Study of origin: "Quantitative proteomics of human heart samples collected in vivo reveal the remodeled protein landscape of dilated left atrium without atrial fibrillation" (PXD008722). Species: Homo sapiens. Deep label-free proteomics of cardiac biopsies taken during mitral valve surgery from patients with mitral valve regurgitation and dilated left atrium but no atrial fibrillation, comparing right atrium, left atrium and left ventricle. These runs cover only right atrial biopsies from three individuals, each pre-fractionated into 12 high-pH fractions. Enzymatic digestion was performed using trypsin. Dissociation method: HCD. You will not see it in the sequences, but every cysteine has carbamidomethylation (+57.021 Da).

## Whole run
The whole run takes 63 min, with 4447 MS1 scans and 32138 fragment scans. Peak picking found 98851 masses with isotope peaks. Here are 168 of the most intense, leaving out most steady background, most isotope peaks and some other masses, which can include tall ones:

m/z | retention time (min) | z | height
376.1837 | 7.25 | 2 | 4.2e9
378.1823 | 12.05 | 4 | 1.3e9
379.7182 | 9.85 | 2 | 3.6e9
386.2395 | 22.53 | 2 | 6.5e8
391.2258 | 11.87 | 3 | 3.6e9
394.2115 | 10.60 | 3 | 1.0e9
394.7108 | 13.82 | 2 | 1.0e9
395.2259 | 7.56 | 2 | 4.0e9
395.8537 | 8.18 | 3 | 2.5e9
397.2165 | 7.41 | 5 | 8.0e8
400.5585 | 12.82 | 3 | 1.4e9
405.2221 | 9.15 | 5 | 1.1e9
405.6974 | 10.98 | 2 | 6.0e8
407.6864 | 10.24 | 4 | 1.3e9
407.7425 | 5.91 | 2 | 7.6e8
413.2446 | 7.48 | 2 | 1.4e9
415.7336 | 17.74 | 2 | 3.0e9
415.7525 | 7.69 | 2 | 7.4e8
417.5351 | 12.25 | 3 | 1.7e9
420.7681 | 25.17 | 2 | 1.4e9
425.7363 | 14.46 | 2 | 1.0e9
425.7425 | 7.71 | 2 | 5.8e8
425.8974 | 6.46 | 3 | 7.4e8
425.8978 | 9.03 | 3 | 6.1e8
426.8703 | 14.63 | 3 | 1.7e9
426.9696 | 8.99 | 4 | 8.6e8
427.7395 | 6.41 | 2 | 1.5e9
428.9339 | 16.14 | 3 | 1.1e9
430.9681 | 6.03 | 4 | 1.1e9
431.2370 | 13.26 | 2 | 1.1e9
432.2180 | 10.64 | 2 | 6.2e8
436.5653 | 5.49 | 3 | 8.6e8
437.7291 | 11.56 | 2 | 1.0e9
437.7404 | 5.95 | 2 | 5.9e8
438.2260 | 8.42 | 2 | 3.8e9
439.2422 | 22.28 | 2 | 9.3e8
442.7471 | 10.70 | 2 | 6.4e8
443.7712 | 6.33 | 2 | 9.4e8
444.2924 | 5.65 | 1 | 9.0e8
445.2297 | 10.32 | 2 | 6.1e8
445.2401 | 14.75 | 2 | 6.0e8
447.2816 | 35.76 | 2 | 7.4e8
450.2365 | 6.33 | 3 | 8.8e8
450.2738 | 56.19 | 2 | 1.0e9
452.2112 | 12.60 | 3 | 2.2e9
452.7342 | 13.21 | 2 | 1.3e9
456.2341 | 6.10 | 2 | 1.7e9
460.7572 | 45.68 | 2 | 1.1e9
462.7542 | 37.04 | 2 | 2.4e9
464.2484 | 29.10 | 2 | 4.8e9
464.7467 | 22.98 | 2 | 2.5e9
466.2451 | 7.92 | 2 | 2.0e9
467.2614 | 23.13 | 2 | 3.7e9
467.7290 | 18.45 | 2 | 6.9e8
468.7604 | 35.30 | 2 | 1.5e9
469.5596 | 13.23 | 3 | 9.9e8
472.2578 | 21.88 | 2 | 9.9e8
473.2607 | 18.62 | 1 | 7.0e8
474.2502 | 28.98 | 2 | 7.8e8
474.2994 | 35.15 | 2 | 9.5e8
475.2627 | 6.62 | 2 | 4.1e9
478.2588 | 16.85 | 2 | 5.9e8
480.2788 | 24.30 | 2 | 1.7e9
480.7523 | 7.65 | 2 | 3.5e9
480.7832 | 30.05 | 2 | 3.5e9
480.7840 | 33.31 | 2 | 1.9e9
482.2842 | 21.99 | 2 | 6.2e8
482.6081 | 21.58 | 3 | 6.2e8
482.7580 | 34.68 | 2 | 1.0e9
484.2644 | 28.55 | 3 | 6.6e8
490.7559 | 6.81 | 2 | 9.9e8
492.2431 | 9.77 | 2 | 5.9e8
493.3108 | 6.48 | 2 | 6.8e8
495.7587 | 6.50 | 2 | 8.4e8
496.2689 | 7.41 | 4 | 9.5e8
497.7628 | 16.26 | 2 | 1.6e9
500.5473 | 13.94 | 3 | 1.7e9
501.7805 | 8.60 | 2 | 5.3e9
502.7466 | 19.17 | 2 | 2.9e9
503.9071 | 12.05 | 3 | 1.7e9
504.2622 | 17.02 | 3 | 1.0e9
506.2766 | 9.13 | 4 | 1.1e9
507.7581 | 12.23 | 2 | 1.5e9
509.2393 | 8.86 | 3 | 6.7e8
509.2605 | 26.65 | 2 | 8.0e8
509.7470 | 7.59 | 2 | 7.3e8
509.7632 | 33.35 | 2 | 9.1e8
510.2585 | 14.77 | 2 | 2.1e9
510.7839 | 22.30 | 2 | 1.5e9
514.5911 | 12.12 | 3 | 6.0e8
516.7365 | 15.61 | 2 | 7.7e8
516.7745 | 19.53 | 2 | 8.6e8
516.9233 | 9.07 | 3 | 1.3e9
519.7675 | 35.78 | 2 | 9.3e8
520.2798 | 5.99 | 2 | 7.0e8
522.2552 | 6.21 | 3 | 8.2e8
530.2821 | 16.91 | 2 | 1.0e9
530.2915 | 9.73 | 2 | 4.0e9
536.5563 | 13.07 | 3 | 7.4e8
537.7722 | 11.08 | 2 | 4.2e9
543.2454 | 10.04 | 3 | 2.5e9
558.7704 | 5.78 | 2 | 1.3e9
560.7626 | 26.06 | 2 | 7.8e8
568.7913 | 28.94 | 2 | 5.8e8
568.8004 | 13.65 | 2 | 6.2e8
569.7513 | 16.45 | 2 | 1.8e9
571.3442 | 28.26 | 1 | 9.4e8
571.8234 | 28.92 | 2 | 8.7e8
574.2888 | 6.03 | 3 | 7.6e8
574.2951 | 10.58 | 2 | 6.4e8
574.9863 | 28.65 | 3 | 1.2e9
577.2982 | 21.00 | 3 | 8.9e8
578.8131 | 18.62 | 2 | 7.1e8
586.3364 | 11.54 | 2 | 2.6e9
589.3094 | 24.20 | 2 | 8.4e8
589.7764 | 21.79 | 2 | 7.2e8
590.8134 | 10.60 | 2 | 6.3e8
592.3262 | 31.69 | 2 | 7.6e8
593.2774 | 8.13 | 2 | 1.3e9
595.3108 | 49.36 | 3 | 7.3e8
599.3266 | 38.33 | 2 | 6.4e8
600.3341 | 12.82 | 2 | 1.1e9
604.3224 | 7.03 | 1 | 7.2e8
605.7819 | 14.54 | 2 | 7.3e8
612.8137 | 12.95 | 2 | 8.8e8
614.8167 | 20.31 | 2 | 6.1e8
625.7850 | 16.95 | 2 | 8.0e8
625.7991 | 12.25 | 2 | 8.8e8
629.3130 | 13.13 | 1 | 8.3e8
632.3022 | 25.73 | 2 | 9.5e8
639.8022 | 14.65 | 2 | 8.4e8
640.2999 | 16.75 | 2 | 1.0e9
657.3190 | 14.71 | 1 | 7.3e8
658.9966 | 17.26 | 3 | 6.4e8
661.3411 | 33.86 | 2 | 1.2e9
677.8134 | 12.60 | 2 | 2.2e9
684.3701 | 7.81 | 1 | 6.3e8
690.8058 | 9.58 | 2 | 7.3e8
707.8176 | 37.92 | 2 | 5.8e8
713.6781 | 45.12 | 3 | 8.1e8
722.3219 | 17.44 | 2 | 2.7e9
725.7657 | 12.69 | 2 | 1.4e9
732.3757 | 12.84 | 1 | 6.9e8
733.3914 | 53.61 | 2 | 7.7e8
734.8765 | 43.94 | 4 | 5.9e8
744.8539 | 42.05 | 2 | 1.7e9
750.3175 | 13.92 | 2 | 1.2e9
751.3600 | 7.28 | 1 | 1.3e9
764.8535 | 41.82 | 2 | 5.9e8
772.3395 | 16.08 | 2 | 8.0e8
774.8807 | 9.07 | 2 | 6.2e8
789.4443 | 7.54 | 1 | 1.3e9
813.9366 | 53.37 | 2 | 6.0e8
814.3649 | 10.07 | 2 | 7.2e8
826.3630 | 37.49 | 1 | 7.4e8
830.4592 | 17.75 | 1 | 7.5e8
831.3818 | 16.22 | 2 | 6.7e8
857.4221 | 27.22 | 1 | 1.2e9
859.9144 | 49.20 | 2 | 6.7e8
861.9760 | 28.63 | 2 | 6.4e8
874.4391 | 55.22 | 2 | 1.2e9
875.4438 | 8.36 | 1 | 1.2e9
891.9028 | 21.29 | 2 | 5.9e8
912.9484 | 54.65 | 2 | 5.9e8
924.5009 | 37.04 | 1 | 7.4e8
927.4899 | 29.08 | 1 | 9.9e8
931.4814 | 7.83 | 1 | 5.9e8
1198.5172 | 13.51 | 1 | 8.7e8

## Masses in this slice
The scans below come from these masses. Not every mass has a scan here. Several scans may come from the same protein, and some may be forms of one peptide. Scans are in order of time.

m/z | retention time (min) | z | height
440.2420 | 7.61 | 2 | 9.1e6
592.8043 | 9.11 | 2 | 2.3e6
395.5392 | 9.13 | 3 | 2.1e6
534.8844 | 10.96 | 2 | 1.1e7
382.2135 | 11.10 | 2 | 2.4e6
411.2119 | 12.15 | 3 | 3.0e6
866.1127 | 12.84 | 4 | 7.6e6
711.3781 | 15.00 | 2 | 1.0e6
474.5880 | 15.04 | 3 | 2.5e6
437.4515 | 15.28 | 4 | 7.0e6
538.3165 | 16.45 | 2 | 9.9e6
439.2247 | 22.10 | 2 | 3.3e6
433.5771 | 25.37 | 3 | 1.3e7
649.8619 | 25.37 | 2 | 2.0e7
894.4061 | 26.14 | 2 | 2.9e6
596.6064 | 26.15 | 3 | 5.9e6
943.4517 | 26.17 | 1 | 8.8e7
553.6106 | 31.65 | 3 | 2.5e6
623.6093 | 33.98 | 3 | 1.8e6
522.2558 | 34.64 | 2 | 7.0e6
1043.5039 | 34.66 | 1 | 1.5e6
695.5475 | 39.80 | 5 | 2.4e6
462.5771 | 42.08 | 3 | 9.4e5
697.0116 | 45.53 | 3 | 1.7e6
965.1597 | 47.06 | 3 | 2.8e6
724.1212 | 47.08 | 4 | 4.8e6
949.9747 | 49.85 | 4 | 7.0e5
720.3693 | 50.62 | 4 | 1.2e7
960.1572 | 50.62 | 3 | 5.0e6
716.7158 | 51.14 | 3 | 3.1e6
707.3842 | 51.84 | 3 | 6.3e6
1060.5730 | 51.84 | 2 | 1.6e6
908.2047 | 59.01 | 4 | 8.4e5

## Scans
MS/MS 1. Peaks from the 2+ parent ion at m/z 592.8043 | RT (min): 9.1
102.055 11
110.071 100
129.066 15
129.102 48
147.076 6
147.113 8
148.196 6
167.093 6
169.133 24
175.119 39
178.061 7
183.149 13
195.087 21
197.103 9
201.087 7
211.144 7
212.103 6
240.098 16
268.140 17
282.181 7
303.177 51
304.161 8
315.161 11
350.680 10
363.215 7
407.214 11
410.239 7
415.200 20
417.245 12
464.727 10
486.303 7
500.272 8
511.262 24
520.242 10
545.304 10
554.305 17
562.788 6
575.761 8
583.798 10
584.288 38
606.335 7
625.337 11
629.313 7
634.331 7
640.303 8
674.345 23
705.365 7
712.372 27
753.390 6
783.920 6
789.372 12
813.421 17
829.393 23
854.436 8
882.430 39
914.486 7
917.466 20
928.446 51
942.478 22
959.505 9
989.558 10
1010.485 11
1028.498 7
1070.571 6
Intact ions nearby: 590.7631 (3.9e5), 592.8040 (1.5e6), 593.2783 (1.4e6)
Plausible peptides:
#1 [-17.0265]-QRKDELEQR | confident
Protein: Dystrobrevin alpha (DTNA, Q9Y4J8) (or a close relative)
Identified fragments: 102.055 immonium E; 175.119 y1; 268.140 b2; 303.177 y2; 511.262 b4; 545.304 y4; 583.798 precursor-H2O++; 584.288 precursor-NH3++; 640.303 b5; 674.345 y5; 753.390 b6; 789.372 y6; 854.436 a7; 882.430 b7; 917.466 y7; 1010.485 b8
Probable second peptide in the scan: EQDTSAHLER, charge 2, m/z 593.28; its peaks: 304.161 y2; 417.245 y3; 554.305 y4; 625.337 y5; 712.372 y6; 813.421 y7; 928.446 y8

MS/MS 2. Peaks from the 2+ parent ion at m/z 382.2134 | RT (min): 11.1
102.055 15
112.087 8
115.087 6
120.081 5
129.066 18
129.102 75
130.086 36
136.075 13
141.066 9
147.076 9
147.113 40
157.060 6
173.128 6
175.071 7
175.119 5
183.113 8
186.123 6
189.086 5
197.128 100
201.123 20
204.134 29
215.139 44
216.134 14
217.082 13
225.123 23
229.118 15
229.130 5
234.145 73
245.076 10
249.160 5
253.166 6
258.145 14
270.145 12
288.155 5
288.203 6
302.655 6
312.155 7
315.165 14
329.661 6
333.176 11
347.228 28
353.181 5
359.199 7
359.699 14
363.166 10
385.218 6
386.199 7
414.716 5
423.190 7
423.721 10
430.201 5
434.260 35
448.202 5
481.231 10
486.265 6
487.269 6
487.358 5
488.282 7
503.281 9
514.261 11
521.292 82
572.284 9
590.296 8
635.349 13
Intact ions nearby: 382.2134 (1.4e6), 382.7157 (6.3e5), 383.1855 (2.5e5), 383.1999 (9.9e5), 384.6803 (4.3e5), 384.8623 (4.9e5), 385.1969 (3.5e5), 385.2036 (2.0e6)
Plausible peptides:
#1 ELSSLSK | tentative
#2 EISSLSK | tentative
These differ only by I and L, which have the same mass.
Protein: Protein FAM114A2 (FAM114A2, Q9NRY5) (or a close relative)
Identified fragments (top candidate): 102.055 a1; 129.102 y1-H2O; 130.086 y1-NH3; 147.113 y1; 215.139 a2; 216.134 y2-H2O; 225.123 b2-H2O; 234.145 y2; 270.145 LSS-H2O internal; 288.155 LSS internal; 312.155 b3-H2O; 347.228 y3; 434.260 y4; 503.281 y5-H2O; 521.292 y5

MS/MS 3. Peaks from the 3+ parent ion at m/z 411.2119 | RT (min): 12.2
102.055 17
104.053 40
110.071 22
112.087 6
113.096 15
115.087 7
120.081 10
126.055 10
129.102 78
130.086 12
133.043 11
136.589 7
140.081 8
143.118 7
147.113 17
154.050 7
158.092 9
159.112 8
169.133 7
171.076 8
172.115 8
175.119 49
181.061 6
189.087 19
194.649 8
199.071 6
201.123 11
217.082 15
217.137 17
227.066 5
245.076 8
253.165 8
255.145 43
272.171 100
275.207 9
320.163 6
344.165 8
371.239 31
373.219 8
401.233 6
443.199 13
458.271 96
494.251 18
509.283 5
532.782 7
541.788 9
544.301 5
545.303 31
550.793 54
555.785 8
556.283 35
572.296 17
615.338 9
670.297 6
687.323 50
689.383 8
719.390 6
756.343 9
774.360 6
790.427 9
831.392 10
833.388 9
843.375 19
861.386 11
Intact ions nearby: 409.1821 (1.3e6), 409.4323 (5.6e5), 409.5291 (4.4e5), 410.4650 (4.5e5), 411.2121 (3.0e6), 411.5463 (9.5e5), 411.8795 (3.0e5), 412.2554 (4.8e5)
Plausible peptides:
#1 MLRGNDSSVPR | confident
Protein: Sec1 family domain-containing protein 1 (SCFD1, Q8WVM8)
Identified fragments: 104.053 immonium M; 112.087 immonium R-NH3; 136.589 y2++; 158.092 y1-NH3; 175.119 y1; 217.137 a2; 255.145 y2-NH3; 272.171 y2; 344.165 b6++; 371.239 y3; 401.233 b3; 443.199 RGND internal; 458.271 y4; 494.251 y9++; 541.788 y10-H2O++; 544.301 a5; 545.303 y5; 550.793 y10++; 572.296 b5; 670.297 b6-NH3; 687.323 b6; 756.343 b7-H2O; 774.360 b7; 831.392 y8; 833.388 a8; 843.375 b8-H2O; 861.386 b8

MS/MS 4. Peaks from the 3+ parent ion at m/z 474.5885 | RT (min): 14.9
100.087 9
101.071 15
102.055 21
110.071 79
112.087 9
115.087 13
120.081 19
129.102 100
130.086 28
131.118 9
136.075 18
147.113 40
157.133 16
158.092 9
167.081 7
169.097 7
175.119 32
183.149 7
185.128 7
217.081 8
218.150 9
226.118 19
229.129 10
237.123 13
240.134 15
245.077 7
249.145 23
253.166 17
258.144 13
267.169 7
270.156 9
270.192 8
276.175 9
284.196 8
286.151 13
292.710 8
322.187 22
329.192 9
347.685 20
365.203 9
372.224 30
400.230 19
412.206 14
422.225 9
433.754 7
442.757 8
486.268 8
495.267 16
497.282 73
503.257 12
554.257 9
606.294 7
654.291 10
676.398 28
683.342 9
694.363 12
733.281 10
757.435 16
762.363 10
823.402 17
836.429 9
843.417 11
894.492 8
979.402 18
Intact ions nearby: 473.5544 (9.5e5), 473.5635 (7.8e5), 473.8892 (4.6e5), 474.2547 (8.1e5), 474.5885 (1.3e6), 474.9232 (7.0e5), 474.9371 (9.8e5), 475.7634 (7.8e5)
Plausible peptides:
#1 ARHTLDELNPQK | confident
Protein: 5'-AMP-activated protein kinase catalytic subunit alpha-1 (PRKAA1, Q13131)
Identified fragments: 101.071 immonium Q; 102.055 immonium E; 110.071 immonium H; 112.087 immonium R-NH3; 129.102 y1-H2O; 130.086 y1-NH3; 147.113 y1; 258.144 y2-NH3; 347.685 b6++; 365.203 b3; 372.224 y3; 412.206 b7++; 486.268 y4; 694.363 b6; 823.402 b7; 843.417 y7

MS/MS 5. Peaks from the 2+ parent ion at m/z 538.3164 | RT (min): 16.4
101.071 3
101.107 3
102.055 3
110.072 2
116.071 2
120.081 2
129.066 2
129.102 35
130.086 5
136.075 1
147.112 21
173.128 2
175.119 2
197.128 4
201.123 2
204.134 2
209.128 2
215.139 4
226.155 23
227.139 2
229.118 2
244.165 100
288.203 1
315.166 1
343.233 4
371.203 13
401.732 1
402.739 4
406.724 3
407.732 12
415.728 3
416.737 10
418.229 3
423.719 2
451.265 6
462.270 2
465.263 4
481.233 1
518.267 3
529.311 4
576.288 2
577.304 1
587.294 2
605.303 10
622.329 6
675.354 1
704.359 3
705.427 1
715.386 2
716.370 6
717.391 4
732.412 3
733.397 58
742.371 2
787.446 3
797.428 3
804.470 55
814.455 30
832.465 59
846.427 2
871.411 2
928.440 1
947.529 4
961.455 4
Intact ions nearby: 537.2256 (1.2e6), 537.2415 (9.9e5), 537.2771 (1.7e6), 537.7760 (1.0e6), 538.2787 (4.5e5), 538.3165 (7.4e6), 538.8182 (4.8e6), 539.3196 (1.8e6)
Plausible peptides:
#1 RVDFSKVPK | confident
Protein: Acetyl-CoA acetyltransferase, mitochondrial (ACAT1, P24752)
Identified fragments: 101.107 immonium K; 120.081 immonium F; 129.102 y1-H2O; 130.086 y1-NH3; 147.112 y1; 197.128 VP internal; 226.155 y2-H2O; 227.139 y2-NH3; 244.165 y2; 343.233 y3; 371.203 b3; 407.732 b7-H2O++; 416.737 b7++; 462.270 FSKV internal; 465.263 b8++; 518.267 b4; 529.311 precursor-H2O++; 577.304 a5; 587.294 b5-H2O; 605.303 b5; 705.427 y6; 715.386 b6-H2O; 716.370 b6-NH3; 733.397 b6; 804.470 a7; 814.455 b7-H2O; 832.465 b7

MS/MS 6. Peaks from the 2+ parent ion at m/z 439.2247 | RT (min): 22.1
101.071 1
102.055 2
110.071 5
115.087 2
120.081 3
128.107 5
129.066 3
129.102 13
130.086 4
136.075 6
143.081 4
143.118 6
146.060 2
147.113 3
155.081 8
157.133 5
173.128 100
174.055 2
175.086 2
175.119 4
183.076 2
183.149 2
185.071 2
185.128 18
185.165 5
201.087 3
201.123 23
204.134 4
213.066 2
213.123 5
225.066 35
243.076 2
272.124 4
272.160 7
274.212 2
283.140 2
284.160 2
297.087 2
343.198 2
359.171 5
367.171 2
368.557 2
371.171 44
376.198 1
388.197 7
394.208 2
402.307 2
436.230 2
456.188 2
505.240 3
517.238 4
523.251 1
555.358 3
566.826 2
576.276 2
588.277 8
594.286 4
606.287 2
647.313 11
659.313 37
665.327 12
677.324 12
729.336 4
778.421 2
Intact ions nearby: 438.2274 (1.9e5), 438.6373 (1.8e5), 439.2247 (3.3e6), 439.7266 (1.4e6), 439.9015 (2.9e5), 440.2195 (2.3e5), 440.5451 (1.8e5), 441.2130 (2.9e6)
Plausible peptides:
#1 SLAAQMEK | fairly confident
Protein: CWF19-like protein 2 (CWF19L2, Q2TBE0)
Identified fragments: 101.071 immonium Q; 102.055 immonium E; 115.087 AA-CO internal; 129.102 y1-H2O; 130.086 y1-NH3; 143.081 AA internal; 147.113 y1; 157.133 LA-CO internal; 173.128 a2; 185.128 LA internal; 201.123 b2; 272.160 b3; 343.198 b4; 517.238 y4-H2O; 588.277 y5-H2O; 606.287 y5; 659.313 y6-H2O; 677.324 y6

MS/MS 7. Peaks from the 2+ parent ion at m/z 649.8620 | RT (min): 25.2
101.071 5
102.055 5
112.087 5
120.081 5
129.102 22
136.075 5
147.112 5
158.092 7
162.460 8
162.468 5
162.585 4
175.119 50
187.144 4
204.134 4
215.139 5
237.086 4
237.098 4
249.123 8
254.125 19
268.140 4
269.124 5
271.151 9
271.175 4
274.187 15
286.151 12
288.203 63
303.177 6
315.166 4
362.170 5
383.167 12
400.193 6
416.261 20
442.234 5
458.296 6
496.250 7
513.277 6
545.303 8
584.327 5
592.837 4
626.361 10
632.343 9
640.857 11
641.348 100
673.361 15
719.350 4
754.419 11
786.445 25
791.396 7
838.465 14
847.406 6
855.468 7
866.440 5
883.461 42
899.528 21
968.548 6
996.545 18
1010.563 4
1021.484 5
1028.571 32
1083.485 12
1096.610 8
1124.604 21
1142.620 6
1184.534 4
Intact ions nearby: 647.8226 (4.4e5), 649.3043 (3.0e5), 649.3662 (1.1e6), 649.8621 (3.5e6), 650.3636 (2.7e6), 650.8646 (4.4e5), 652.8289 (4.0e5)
Plausible peptides:
#1 NREILQEIQR | confident
Protein: Dystrobrevin alpha (DTNA, Q9Y4J8) (or a close relative)
Identified fragments: 101.071 immonium Q; 102.055 immonium E; 112.087 immonium R-NH3; 158.092 y1-NH3; 175.119 y1; 254.125 b2-NH3; 271.151 b2; 286.151 y2-NH3; 303.177 y2; 383.167 b3-NH3; 400.193 b3; 416.261 y3; 442.234 b7++; 496.250 b4-NH3; 513.277 b4; 545.303 y4; 584.327 y9-NH3++; 592.837 y9++; 626.361 b5; 640.857 precursor-H2O++; 641.348 precursor-NH3++; 673.361 y5; 754.419 b6; 786.445 y6; 855.468 a7; 866.440 b7-NH3; 883.461 b7; 899.528 y7; 968.548 a8; 996.545 b8; 1010.563 y8-H2O; 1028.571 y8; 1096.610 a9; 1124.604 b9

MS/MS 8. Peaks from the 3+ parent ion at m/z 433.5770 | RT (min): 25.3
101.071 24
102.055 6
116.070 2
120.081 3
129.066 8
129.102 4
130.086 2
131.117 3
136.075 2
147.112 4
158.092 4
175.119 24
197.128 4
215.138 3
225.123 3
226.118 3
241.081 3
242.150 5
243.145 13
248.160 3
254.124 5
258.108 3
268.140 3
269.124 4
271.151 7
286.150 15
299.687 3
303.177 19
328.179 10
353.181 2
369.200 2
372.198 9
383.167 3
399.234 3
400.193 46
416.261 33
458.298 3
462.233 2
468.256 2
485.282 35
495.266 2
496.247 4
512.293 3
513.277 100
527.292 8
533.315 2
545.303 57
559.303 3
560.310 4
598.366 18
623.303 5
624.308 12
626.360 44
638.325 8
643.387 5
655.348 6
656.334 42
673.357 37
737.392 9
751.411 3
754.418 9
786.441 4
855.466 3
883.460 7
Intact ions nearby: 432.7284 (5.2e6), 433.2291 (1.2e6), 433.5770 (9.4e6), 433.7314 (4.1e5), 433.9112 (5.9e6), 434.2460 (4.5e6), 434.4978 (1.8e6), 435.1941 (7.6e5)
The same neutral mass as scan 7, at another charge and at about the same time. Recurring here: that scan's b6, b7, y1, y2, y3, y4, y5 and y6.
Plausible peptides:
#1 NREILQEIQR | confident
Protein: Dystrobrevin alpha (DTNA, Q9Y4J8) (or a close relative)
Identified fragments: 101.071 immonium Q; 102.055 immonium E; 158.092 y1-NH3; 175.119 y1; 242.150 LQ internal; 254.124 b2-NH3; 258.108 QE internal; 271.151 b2; 286.150 y2-NH3; 303.177 y2; 328.179 y5-H2O++; 369.200 b6-NH3++; 372.198 a3; 383.167 b3-NH3; 399.234 y3-NH3; 400.193 b3; 416.261 y3; 485.282 a4; 495.266 b4-H2O; 496.247 b4-NH3; 513.277 b4; 527.292 y4-H2O; 545.303 y4; 598.366 a5; 626.360 b5; 655.348 y5-H2O; 656.334 y5-NH3; 673.357 y5; 737.392 b6-NH3; 754.418 b6; 786.441 y6; 855.466 a7; 883.460 b7

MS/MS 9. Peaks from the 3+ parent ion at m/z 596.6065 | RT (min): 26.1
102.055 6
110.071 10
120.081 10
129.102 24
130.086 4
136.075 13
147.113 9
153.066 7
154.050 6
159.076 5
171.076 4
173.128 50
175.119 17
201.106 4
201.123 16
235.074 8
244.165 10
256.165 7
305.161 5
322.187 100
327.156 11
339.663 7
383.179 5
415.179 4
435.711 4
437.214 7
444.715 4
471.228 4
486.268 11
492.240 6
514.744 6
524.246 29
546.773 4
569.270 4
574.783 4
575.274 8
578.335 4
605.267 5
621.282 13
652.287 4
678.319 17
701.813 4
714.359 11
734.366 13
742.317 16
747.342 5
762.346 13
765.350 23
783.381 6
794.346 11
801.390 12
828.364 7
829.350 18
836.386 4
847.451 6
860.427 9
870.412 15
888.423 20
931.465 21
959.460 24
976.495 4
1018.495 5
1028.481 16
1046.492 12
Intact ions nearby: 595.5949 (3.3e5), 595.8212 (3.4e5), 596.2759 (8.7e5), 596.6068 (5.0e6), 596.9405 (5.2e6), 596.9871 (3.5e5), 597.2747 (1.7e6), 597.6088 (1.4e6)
Plausible peptides:
#1 SLERPMSSASM[+15.9949]ASDFR | confident
Protein: Sorbin and SH3 domain-containing protein 2 (SORBS2, O94875)
Identified fragments: 102.055 immonium E; 120.081 immonium F; 159.076 SA internal; 173.128 a2; 175.119 y1; 201.123 b2; 235.074 SM[+15.9949] internal; 305.161 y2-NH3; 322.187 y2; 383.179 y7-CH4SO++; 415.179 y7++; 435.711 b8-H2O++; 437.214 y3; 444.715 b8++; 471.228 b9-H2O++; 486.268 b4; 514.744 b10-H2O++; 524.246 y4; 575.274 precursor-CH4SO+++; 678.319 y6-CH4SO; 714.359 b6; 742.317 y6; 762.346 y14-CH4SO++; 765.350 y7-CH4SO; 783.381 b7-H2O; 794.346 y14++; 801.390 b7; 829.350 y7; 836.386 y8-CH4SO; 860.427 a8; 870.412 b8-H2O; 888.423 b8; 931.465 a9; 959.460 b9; 1018.495 a10; 1028.481 b10-H2O; 1046.492 b10

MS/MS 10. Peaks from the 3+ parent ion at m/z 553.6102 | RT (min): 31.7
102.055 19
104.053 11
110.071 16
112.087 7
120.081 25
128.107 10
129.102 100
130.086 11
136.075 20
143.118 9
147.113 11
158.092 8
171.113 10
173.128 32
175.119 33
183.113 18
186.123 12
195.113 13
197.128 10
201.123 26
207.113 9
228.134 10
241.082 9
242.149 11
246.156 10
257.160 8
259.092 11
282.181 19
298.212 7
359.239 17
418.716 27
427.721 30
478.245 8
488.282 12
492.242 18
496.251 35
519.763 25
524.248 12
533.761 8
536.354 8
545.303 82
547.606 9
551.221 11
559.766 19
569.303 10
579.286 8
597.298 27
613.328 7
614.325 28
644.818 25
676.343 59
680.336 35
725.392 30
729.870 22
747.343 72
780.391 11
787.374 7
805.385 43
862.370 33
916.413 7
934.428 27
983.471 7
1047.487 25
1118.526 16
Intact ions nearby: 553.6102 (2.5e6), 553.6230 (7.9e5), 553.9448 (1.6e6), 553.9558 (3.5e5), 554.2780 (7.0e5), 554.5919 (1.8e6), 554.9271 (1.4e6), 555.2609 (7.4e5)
Plausible peptides:
#1 [-17.0265]-QLRDTKEEMGELAR | confident
Protein: Unconventional myosin-XVIIIa (MYO18A, Q92614)
Identified fragments: 102.055 immonium E; 104.053 immonium M; 112.087 immonium R-NH3; 158.092 y1-NH3; 175.119 y1; 197.128 a2; 207.113 b2-H2O; 241.082 EE-H2O internal; 246.156 y2; 259.092 EE internal; 359.239 y3; 418.716 b7-H2O++; 427.721 b7++; 478.245 b4-H2O; 488.282 y4; 492.242 b8++; 496.251 b4; 545.303 y5; 547.606 precursor-H2O+++; 569.303 a5; 579.286 b5-H2O; 597.298 b5; 676.343 y6; 725.392 b6; 787.374 y7-H2O; 805.385 y7; 916.413 y8-H2O; 934.428 y8; 983.471 b8

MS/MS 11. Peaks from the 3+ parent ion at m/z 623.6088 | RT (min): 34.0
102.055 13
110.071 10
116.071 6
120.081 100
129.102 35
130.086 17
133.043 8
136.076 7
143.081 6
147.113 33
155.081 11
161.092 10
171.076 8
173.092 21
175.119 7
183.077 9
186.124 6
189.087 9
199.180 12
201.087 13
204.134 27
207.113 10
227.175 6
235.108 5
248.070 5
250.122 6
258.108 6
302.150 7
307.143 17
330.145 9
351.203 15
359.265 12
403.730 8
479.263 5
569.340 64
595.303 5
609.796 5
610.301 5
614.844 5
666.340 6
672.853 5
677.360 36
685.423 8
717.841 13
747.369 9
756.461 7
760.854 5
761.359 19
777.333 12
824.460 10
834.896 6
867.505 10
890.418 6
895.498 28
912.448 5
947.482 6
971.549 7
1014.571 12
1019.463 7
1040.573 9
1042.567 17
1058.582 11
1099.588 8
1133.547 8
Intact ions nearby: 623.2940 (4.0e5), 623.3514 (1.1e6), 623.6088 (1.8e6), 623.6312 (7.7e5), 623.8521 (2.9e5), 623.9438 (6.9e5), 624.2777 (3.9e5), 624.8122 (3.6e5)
Plausible peptides: unassigned

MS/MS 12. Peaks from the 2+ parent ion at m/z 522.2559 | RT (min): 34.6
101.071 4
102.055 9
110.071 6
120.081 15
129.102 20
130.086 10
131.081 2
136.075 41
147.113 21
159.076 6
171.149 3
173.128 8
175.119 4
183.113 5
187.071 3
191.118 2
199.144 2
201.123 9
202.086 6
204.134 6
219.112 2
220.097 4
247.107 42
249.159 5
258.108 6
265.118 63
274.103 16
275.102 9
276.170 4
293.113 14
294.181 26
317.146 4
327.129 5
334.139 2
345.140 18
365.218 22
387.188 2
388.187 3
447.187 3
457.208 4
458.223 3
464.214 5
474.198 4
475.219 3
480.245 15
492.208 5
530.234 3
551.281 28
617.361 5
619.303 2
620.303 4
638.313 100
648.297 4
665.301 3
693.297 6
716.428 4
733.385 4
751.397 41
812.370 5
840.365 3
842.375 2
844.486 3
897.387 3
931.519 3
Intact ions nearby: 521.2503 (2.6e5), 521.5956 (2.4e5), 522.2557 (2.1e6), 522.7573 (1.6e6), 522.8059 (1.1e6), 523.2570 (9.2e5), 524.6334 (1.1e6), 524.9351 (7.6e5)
Plausible peptides:
#1 EYLSADAFK | confident
Protein: Isoform 2 of Endoplasmic reticulum aminopeptidase 1 (ERAP1, Q9NZ08-2) (or a close relative)
Identified fragments: 102.055 a1; 120.081 immonium F; 129.102 y1-H2O; 130.086 y1-NH3; 131.081 SA-CO internal; 136.075 immonium Y; 147.113 y1; 159.076 SA internal; 173.128 LS-CO internal; 183.113 LS-H2O internal; 187.071 AD internal; 191.118 AF-CO internal; 201.123 LS internal; 219.112 AF internal; 258.108 ADA internal; 265.118 a2; 274.103 SAD internal; 275.102 b2-H2O; 276.170 y2-H2O; 293.113 b2; 294.181 y2; 334.139 DAF internal; 345.140 SADA internal; 365.218 y3; 387.188 LSAD internal; 388.187 b3-H2O; 475.219 b4-H2O; 480.245 y4; 551.281 y5; 620.303 y6-H2O; 638.313 y6; 733.385 y7-H2O; 751.397 y7

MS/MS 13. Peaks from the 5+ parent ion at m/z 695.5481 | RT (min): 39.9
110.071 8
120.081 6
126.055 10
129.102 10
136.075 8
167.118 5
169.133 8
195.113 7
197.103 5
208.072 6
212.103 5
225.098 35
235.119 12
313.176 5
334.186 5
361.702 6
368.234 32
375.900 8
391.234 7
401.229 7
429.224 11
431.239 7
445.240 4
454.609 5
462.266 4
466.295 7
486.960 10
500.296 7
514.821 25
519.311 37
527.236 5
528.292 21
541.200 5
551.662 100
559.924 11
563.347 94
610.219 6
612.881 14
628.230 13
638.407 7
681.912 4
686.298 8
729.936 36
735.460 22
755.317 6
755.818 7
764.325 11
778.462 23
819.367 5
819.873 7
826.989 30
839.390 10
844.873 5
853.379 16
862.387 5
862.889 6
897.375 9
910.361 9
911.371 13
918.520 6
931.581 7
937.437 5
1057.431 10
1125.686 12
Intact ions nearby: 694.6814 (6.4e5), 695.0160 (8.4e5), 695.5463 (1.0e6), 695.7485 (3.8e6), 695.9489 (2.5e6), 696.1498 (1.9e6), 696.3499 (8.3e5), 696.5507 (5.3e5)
Plausible peptides:
#1 SHSDNSPNAFKDASS[+79.9663]PVPPPHVPPPVPPLRPR | leaning
#2 SHSDNSPNAFKDAS[+79.9663]SPVPPPHVPPPVPPLRPR | doubtful
The doubt is over which residue is modified.
Protein: Sorbin and SH3 domain-containing protein 2 (SORBS2, O94875)
Identified fragments (top candidate): 110.071 immonium H; 120.081 immonium F; 167.118 PP-CO internal; 195.113 PP internal; 197.103 a2; 212.103 PN internal; 225.098 b2; 235.119 PH internal; 334.186 PHV internal; 368.234 y6++; 375.900 y10+++; 391.234 PVPP internal; 429.224 PPPH internal; 431.239 PPHV internal; 454.609 y12+++; 466.295 y8++; 486.960 y13+++; 514.821 y9++; 519.311 y14+++; 528.292 PPPHV internal; 541.200 b5; 551.662 y15+++; 563.347 y10++; 610.219 b6-H2O; 612.881 y11++; 628.230 b6; 638.407 y5; 686.298 b13++; 729.936 y13++; 735.460 y6; 764.325 b15-H3PO4++; 778.462 y14++; 826.989 y15++; 862.387 b17-H3PO4++; 862.889 b17-H3PO4++ isotope; 910.361 b9; 911.371 b17++; 931.581 y8; 1057.431 b10; 1125.686 y10

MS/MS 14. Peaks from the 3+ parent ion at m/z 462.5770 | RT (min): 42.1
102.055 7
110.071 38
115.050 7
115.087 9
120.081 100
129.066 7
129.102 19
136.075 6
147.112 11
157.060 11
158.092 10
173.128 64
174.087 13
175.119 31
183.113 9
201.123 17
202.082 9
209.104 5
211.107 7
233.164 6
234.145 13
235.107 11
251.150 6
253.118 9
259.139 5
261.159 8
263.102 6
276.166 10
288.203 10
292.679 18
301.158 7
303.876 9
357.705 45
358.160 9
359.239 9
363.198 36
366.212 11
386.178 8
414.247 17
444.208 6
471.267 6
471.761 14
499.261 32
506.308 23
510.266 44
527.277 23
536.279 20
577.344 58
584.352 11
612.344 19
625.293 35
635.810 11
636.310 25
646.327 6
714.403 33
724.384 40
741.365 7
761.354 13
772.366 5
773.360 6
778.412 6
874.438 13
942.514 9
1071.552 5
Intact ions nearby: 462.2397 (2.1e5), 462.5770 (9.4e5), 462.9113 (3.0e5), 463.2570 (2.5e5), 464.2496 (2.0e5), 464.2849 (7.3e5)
Plausible peptides:
#1 NSIEDIHAFAIR | confident
Protein: Protein FAM114A2 (FAM114A2, Q9NRY5)
Identified fragments: 102.055 immonium E; 110.071 immonium H; 120.081 immonium F; 158.092 y1-NH3; 173.128 SI-CO internal; 174.087 a2; 175.119 y1; 183.113 SI-H2O internal; 201.123 SI internal; 202.082 b2; 209.104 HA internal; 251.150 IH internal; 288.203 y2; 357.705 y6++; 358.160 IED internal; 359.239 y3; 414.247 y7++; 444.208 b4; 471.761 y8++; 506.308 y4; 527.277 y9-H2O++; 536.279 y9++; 577.344 y5; 714.403 y6; 942.514 y8; 1071.552 y9

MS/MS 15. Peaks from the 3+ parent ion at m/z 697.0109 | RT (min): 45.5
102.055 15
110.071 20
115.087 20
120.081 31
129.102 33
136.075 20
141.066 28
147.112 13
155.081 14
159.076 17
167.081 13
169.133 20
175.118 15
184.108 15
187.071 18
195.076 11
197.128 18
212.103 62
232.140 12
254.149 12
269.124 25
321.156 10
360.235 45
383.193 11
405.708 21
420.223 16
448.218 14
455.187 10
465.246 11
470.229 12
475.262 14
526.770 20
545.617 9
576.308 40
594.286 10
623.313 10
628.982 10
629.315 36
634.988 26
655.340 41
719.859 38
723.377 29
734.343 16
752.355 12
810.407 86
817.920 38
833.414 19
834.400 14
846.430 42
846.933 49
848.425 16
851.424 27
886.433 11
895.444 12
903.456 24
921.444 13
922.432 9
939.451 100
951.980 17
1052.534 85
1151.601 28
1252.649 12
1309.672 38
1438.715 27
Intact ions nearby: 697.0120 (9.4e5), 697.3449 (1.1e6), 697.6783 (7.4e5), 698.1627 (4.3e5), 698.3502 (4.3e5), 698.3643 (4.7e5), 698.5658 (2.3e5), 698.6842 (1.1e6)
Plausible peptides:
#1 ADPNGPVEGTVIESFTDKGR | confident
Protein: Translation initiation factor IF-2, mitochondrial (MTIF2, P46199)
Identified fragments: 102.055 immonium E; 120.081 immonium F; 155.081 GP internal; 159.076 a2; 169.133 PV-CO internal; 175.118 y1; 184.108 PN-CO internal; 187.071 b2; 197.128 PV internal; 212.103 PN internal; 232.140 y2; 254.149 GPV internal; 269.124 PNG internal; 360.235 y3; 383.193 GPVE internal; 405.708 y7++; 455.187 b5; 465.246 PNGPV internal; 470.229 y8++; 475.262 y4; 526.770 y9++; 576.308 y5; 594.286 PNGPVE internal; 634.988 y18+++; 655.340 y12++; 719.859 y13++; 723.377 y6; 810.407 y7; 817.920 y15++; 846.430 y16++; 846.933 y16++ isotope; 903.456 y17++; 921.444 y8-H2O; 922.432 y8-NH3; 939.451 y8; 951.980 y18++; 1052.534 y9; 1151.601 y10; 1252.649 y11; 1309.672 y12; 1438.715 y13

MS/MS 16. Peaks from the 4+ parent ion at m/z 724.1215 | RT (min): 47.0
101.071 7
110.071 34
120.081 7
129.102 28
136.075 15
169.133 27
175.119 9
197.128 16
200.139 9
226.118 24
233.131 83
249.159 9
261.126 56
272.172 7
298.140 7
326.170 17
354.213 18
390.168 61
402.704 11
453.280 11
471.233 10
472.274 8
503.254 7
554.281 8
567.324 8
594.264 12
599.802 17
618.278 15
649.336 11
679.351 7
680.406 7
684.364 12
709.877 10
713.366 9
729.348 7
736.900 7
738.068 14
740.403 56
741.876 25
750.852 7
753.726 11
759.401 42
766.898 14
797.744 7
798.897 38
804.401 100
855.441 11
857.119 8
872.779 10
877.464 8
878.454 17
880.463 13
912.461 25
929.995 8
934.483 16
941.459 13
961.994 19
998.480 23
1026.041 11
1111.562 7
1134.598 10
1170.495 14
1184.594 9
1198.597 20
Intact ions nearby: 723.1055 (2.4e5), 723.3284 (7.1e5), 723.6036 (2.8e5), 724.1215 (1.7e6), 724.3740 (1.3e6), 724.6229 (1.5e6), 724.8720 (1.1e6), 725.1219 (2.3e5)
Plausible peptides:
#1 M[+15.9949]LEIDPQKVNINGGAVSLGHPIGM[+15.9949]SGAR | confident
Protein: Acetyl-CoA acetyltransferase, mitochondrial (ACAT1, P24752)
Identified fragments: 101.071 immonium Q; 110.071 immonium H; 175.119 y1; 197.128 b2-CH4SO; 226.118 PQ internal; 233.131 a2; 261.126 b2; 326.170 b3-CH4SO; 354.213 PQK internal; 390.168 b3; 402.704 y8++; 453.280 PQKV internal; 471.233 y9++; 503.254 b4; 554.281 b5-CH4SO; 567.324 PQKVN internal; 594.264 y6; 599.802 y12++; 618.278 b5; 649.336 b11++; 680.406 PQKVNI internal; 684.364 y21+++; 709.877 y16-CH4SO++; 713.366 y15++; 740.403 y8-CH4SO; 741.876 y16++; 759.401 y23+++; 797.744 y24+++; 798.897 b15++; 804.401 y8; 855.441 y18++; 877.464 y9-CH4SO; 878.454 y26+++; 880.463 y19-CH4SO++; 912.461 y19++; 929.995 y20-CH4SO++; 934.483 y10-CH4SO; 941.459 y9; 961.994 y20++; 998.480 y10; 1026.041 y21++; 1111.562 y11; 1134.598 y12-CH4SO; 1184.594 b10; 1198.597 y12

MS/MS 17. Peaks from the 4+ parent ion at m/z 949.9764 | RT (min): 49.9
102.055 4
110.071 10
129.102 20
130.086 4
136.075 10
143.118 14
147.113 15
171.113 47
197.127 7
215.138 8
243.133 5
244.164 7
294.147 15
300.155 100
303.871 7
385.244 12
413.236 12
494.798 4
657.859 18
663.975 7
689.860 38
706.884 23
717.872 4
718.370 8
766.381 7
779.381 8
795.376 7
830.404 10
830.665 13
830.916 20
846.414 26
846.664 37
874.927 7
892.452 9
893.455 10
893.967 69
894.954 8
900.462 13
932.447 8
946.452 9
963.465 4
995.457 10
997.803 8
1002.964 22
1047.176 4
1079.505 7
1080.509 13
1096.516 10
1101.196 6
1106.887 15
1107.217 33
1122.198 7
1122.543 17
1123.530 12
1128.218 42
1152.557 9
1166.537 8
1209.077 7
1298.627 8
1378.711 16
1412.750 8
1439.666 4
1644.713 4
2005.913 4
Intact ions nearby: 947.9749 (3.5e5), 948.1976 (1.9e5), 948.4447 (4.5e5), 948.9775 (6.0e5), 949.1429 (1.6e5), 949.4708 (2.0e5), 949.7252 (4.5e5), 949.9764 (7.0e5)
Plausible peptides:
#1 VAEIPFNSTNKYQLSIHETEDPNDNRYLLVM[+15.9949]K via the M+2 peak | tentative
Protein: Sodium/potassium-transporting ATPase subunit alpha-3 (ATP1A3, P13637), if the peptide is right
Identified fragments: 102.055 immonium E; 110.071 immonium H; 129.102 y1-H2O; 130.086 y1-NH3; 136.075 immonium Y; 143.118 a2; 147.113 y1; 171.113 b2; 294.147 y2; 300.155 b3; 385.244 a4; 413.236 b4; 657.859 y11-CH4SO++; 663.975 y16+++; 689.860 y11++; 894.954 b16-NH3++; 1128.218 y28+++; 1209.077 b21++; 1378.711 y11

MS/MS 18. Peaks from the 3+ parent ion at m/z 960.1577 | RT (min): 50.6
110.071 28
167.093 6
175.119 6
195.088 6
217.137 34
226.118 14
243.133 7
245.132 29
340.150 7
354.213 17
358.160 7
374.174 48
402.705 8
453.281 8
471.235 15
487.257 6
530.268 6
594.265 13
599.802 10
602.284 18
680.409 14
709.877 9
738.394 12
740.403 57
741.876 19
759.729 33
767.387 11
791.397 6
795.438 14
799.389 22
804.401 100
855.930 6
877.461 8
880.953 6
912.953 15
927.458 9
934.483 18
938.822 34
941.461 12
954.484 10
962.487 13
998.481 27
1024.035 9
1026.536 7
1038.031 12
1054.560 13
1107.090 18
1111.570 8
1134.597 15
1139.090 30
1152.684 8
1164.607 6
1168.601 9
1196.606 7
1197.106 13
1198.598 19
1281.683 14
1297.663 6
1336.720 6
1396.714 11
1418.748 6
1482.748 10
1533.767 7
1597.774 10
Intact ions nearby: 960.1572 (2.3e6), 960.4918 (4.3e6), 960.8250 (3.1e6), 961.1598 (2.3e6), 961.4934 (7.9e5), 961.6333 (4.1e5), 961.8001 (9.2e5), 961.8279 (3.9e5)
Against scan 16, this peptide measures about 15.01 Da lighter. The peaks in common include that scan's y8++, y9, y9++, y10, y11, y12, y12++ and y16++. Moved by the same mass, divided by the ion's charge: that scan's b15++ to 791.397.
Plausible peptides:
#1 MLEIDPQKVNIN[+0.9840]GGAVSLGHPIGM[+15.9949]SGAR | confident
Protein: Acetyl-CoA acetyltransferase, mitochondrial (ACAT1, P24752)
Identified fragments: 110.071 immonium H; 167.093 GH-CO internal; 175.119 y1; 195.088 GH internal; 217.137 a2; 226.118 PQ internal; 243.133 LE internal; 245.132 b2; 340.150 EID-H2O internal; 354.213 PQK internal; 358.160 EID internal; 374.174 b3; 402.705 y8++; 453.281 PQKV internal; 471.235 y9++; 487.257 b4; 530.268 y6-CH4SO; 594.265 y6; 599.802 y12++; 602.284 b5; 680.409 PQKVNI internal; 709.877 y16-CH4SO++; 740.403 y8-CH4SO; 741.876 y16++; 767.387 y17-CH4SO++; 791.397 b15++; 799.389 y17++; 804.401 y8; 855.930 y18++; 877.461 y9-CH4SO; 880.953 y19-CH4SO++; 912.953 y19++; 934.483 y10-CH4SO; 938.822 precursor-CH4SO+++; 941.461 y9; 954.484 precursor-NH3+++; 962.487 y20++; 998.481 y10; 1026.536 y21++; 1038.031 b20++; 1054.560 b9; 1107.090 y23-CH4SO++; 1111.570 y11; 1134.597 y12-CH4SO; 1139.090 y23++; 1164.607 y24-CH4SO++; 1168.601 b10; 1196.606 y24++; 1197.106 y24++ isotope; 1198.598 y12; 1281.683 b11; 1297.663 y13; 1396.714 b12; 1418.748 y16-CH4SO; 1482.748 y16; 1533.767 y17-CH4SO; 1597.774 y17

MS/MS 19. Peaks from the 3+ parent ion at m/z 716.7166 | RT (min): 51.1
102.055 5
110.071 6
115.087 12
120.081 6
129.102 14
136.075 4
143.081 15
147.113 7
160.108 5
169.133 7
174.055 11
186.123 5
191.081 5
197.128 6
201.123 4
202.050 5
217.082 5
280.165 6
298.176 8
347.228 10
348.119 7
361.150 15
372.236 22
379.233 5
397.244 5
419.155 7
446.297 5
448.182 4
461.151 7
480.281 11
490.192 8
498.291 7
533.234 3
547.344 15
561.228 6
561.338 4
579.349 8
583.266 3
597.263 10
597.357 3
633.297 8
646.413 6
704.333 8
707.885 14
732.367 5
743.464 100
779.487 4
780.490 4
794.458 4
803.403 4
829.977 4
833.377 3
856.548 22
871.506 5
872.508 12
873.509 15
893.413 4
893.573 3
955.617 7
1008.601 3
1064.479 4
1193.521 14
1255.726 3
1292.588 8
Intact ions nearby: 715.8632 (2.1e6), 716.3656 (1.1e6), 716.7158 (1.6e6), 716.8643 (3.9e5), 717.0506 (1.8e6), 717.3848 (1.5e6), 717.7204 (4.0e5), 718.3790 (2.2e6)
Plausible peptides:
#1 AAW[+31.9898]EAGKFGNEVIPVTVTVK | fairly confident
Protein: Acetyl-CoA acetyltransferase, mitochondrial (ACAT1, P24752)
Identified fragments: 102.055 immonium E; 115.087 a2; 120.081 immonium F; 129.102 y1-H2O; 143.081 b2; 147.113 y1; 169.133 PV-CO internal; 186.123 GK internal; 197.128 PV internal; 201.123 VT internal; 280.165 PVT-H2O internal; 298.176 PVT internal; 347.228 y3; 348.119 W[+31.9898]E internal; 361.150 b3; 372.236 y7++; 397.244 PVTV internal; 419.155 AW[+31.9898]E internal; 446.297 y4; 448.182 FGNE internal; 490.192 b4; 498.291 PVTVT internal; 533.234 a5; 547.344 y5; 561.228 b5; 597.263 b11++; 597.357 PVTVTV internal; 646.413 y6; 743.464 y7; 794.458 y15++; 829.977 y16++; 856.548 y8; 893.413 b8; 955.617 y9; 1064.479 b10; 1193.521 b11; 1255.726 y12; 1292.588 b12

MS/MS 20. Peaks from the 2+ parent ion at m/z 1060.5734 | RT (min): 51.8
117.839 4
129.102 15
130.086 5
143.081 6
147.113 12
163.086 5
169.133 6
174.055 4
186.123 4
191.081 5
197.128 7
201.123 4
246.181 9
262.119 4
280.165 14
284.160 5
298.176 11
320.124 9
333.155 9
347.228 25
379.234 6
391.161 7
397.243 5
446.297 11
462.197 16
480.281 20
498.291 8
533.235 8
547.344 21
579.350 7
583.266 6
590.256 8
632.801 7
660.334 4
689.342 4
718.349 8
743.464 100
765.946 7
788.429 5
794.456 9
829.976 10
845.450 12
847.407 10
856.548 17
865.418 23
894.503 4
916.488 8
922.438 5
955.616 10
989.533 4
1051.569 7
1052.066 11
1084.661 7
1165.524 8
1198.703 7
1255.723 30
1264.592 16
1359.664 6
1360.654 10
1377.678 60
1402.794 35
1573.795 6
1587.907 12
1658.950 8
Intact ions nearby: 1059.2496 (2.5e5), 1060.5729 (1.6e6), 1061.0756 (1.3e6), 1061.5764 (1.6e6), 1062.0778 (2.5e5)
Against scan 19, the neutral mass is about 28.00 Da lighter. Recurring here: scan 19's y4, y5, y7, y8, y9, y12, y15++ and y16++. Shifted by that mass: scan 19's b3 to 333.155, b4 to 462.197, b5 to 533.235, b8 to 865.418, b11 to 1165.524.
Plausible peptides:
#1 AAW[+3.9949]EAGKFGNEVIPVTVTVK | fairly confident
Protein: Acetyl-CoA acetyltransferase, mitochondrial (ACAT1, P24752)
Identified fragments: 129.102 y1-H2O; 130.086 y1-NH3; 143.081 b2; 147.113 y1; 169.133 PV-CO internal; 186.123 GK internal; 197.128 PV internal; 201.123 VT internal; 246.181 y2; 262.119 AW[+3.9949] internal; 280.165 PVT-H2O internal; 298.176 PVT internal; 320.124 W[+3.9949]E internal; 333.155 b3; 347.228 y3; 391.161 AW[+3.9949]E internal; 397.243 PVTV internal; 446.297 y4; 462.197 b4; 498.291 PVTVT internal; 533.235 b5; 547.344 y5; 583.266 b11++; 590.256 b6; 632.801 b12++; 689.342 b13++; 718.349 b7; 743.464 y7; 765.946 y14++; 794.456 y15++; 829.976 y16++; 847.407 b8-H2O; 856.548 y8; 865.418 b8; 894.503 y17++; 922.438 b9; 955.616 y9; 989.533 y18++; 1051.569 precursor-H2O++; 1052.066 precursor-NH3++; 1084.661 y10; 1165.524 b11; 1198.703 y11; 1255.723 y12; 1264.592 b12; 1359.664 b13-H2O; 1360.654 b13-NH3; 1377.678 b13; 1402.794 y13; 1573.795 b15; 1587.907 y15; 1658.950 y16

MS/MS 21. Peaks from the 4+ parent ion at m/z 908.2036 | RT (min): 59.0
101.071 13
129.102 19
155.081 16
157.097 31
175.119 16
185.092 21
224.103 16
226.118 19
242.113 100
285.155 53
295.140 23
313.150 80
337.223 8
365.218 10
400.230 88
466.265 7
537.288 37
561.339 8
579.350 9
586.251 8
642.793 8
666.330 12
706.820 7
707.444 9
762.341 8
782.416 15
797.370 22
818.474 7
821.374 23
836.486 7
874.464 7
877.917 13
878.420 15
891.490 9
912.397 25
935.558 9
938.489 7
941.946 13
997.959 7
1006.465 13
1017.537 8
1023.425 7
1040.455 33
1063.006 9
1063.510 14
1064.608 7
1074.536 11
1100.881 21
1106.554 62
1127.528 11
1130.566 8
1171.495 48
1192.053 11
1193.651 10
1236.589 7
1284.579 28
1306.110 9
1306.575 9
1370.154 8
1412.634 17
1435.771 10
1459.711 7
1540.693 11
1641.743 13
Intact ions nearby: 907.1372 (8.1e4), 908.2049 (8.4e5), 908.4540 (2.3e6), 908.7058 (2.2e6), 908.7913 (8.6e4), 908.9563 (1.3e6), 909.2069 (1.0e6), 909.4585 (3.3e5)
Plausible peptides:
#1 SPGAPGPLTLKEVEELEQLTQQLMQDMEHPQR | confident
Protein: Zyxin (ZYX, Q15942)
Identified fragments: 101.071 immonium Q; 155.081 PG internal; 157.097 a2; 175.119 y1; 185.092 b2; 224.103 b3-H2O; 226.118 PQ internal; 242.113 b3; 285.155 a4; 295.140 b4-H2O; 313.150 b4; 365.218 PGPL internal; 400.230 y3; 466.265 PGPLT internal; 537.288 y4; 579.350 PGPLTL internal; 586.251 y9++; 642.793 y10++; 666.330 y5; 706.820 y11++; 762.341 y12-NH3++; 797.370 y6; 821.374 y13++; 874.464 b17++; 877.917 y14++; 878.420 y14++ isotope; 891.490 b10; 912.397 y7; 938.489 b18++; 941.946 y15++; 997.959 y16-NH3++; 1006.465 y16++; 1023.425 y8-NH3; 1040.455 y8; 1063.006 y17++; 1063.510 y17++ isotope; 1106.554 y28+++; 1127.528 y18++; 1171.495 y9; 1192.053 y19++; 1284.579 y10; 1306.110 y21++; 1370.154 y22++; 1412.634 y11; 1540.693 y12; 1641.743 y13

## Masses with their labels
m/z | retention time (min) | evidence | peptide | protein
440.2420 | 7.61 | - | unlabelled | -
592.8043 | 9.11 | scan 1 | [-17.0265]-QRKDELEQR | DTNA (or a close relative)
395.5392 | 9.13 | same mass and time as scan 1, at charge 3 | [-17.0265]-QRKDELEQR | DTNA (or a close relative)
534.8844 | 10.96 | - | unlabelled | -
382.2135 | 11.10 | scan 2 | ELSSLSK (I or L uncertain) | FAM114A2 (or a close relative)
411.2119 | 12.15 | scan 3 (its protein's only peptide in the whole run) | MLRGNDSSVPR | SCFD1 (rests on one peptide)
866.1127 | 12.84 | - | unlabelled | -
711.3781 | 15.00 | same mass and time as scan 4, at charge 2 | ARHTLDELNPQK | PRKAA1
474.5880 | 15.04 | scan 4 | ARHTLDELNPQK | PRKAA1
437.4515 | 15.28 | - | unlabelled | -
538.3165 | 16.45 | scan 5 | RVDFSKVPK | ACAT1
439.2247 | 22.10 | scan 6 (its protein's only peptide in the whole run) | SLAAQMEK | CWF19L2 (rests on one peptide)
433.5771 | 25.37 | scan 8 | NREILQEIQR | DTNA (or a close relative)
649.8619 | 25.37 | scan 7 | NREILQEIQR | DTNA (or a close relative)
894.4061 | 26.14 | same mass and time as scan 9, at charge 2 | SLERPMSSASM[+15.9949]ASDFR | SORBS2
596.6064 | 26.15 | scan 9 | SLERPMSSASM[+15.9949]ASDFR | SORBS2
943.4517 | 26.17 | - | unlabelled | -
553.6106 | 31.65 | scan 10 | [-17.0265]-QLRDTKEEMGELAR | MYO18A
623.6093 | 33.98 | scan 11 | unlabelled | -
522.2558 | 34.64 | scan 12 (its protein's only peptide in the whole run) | EYLSADAFK | ERAP1 (or a close relative) (rests on one peptide)
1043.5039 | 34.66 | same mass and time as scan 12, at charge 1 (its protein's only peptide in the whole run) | EYLSADAFK | ERAP1 (or a close relative) (rests on one peptide)
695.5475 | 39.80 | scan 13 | SHSDNSPNAFKDASS[+79.9663]PVPPPHVPPPVPPLRPR (site uncertain) | SORBS2
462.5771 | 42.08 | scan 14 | NSIEDIHAFAIR | FAM114A2
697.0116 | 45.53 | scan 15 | ADPNGPVEGTVIESFTDKGR | MTIF2
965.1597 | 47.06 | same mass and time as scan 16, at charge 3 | M[+15.9949]LEIDPQKVNINGGAVSLGHPIGM[+15.9949]SGAR | ACAT1
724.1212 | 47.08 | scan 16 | M[+15.9949]LEIDPQKVNINGGAVSLGHPIGM[+15.9949]SGAR | ACAT1
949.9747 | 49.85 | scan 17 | VAEIPFNSTNKYQLSIHETEDPNDNRYLLVM[+15.9949]K via the M+2 peak (uncertain) | ATP1A3, if the peptide is right
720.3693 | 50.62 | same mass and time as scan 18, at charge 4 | MLEIDPQKVNIN[+0.9840]GGAVSLGHPIGM[+15.9949]SGAR | ACAT1
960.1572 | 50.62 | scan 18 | MLEIDPQKVNIN[+0.9840]GGAVSLGHPIGM[+15.9949]SGAR | ACAT1
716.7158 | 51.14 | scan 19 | AAW[+31.9898]EAGKFGNEVIPVTVTVK | ACAT1
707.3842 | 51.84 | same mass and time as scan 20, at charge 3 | AAW[+3.9949]EAGKFGNEVIPVTVTVK | ACAT1
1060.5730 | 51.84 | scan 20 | AAW[+3.9949]EAGKFGNEVIPVTVTVK | ACAT1
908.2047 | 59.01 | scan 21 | SPGAPGPLTLKEVEELEQLTQQLMQDMEHPQR | ZYX

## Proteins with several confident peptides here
- Scans 1, 7 and 8: 2 peptides of Dystrobrevin alpha (DTNA, Q9Y4J8). These scans cover residues 483-492 and 523-531 of its 743 residues. Each could also come from a close relative.
- Scans 2 and 14: 2 peptides of Protein FAM114A2 (FAM114A2, Q9NRY5). These scans cover residues 369-380 and 427-433 of its 505 residues. 1 of the peptides could also come from a close relative.
- Scans 5, 16, 18, 19 and 20: 3 peptides of Acetyl-CoA acetyltransferase, mitochondrial (ACAT1, P24752). These scans cover residues 224-243, 258-266 and 366-393 of its 427 residues.
- Scans 9 and 13: 2 peptides of Sorbin and SH3 domain-containing protein 2 (SORBS2, O94875). These scans cover residues 152-183 and 239-254 of its 1100 residues.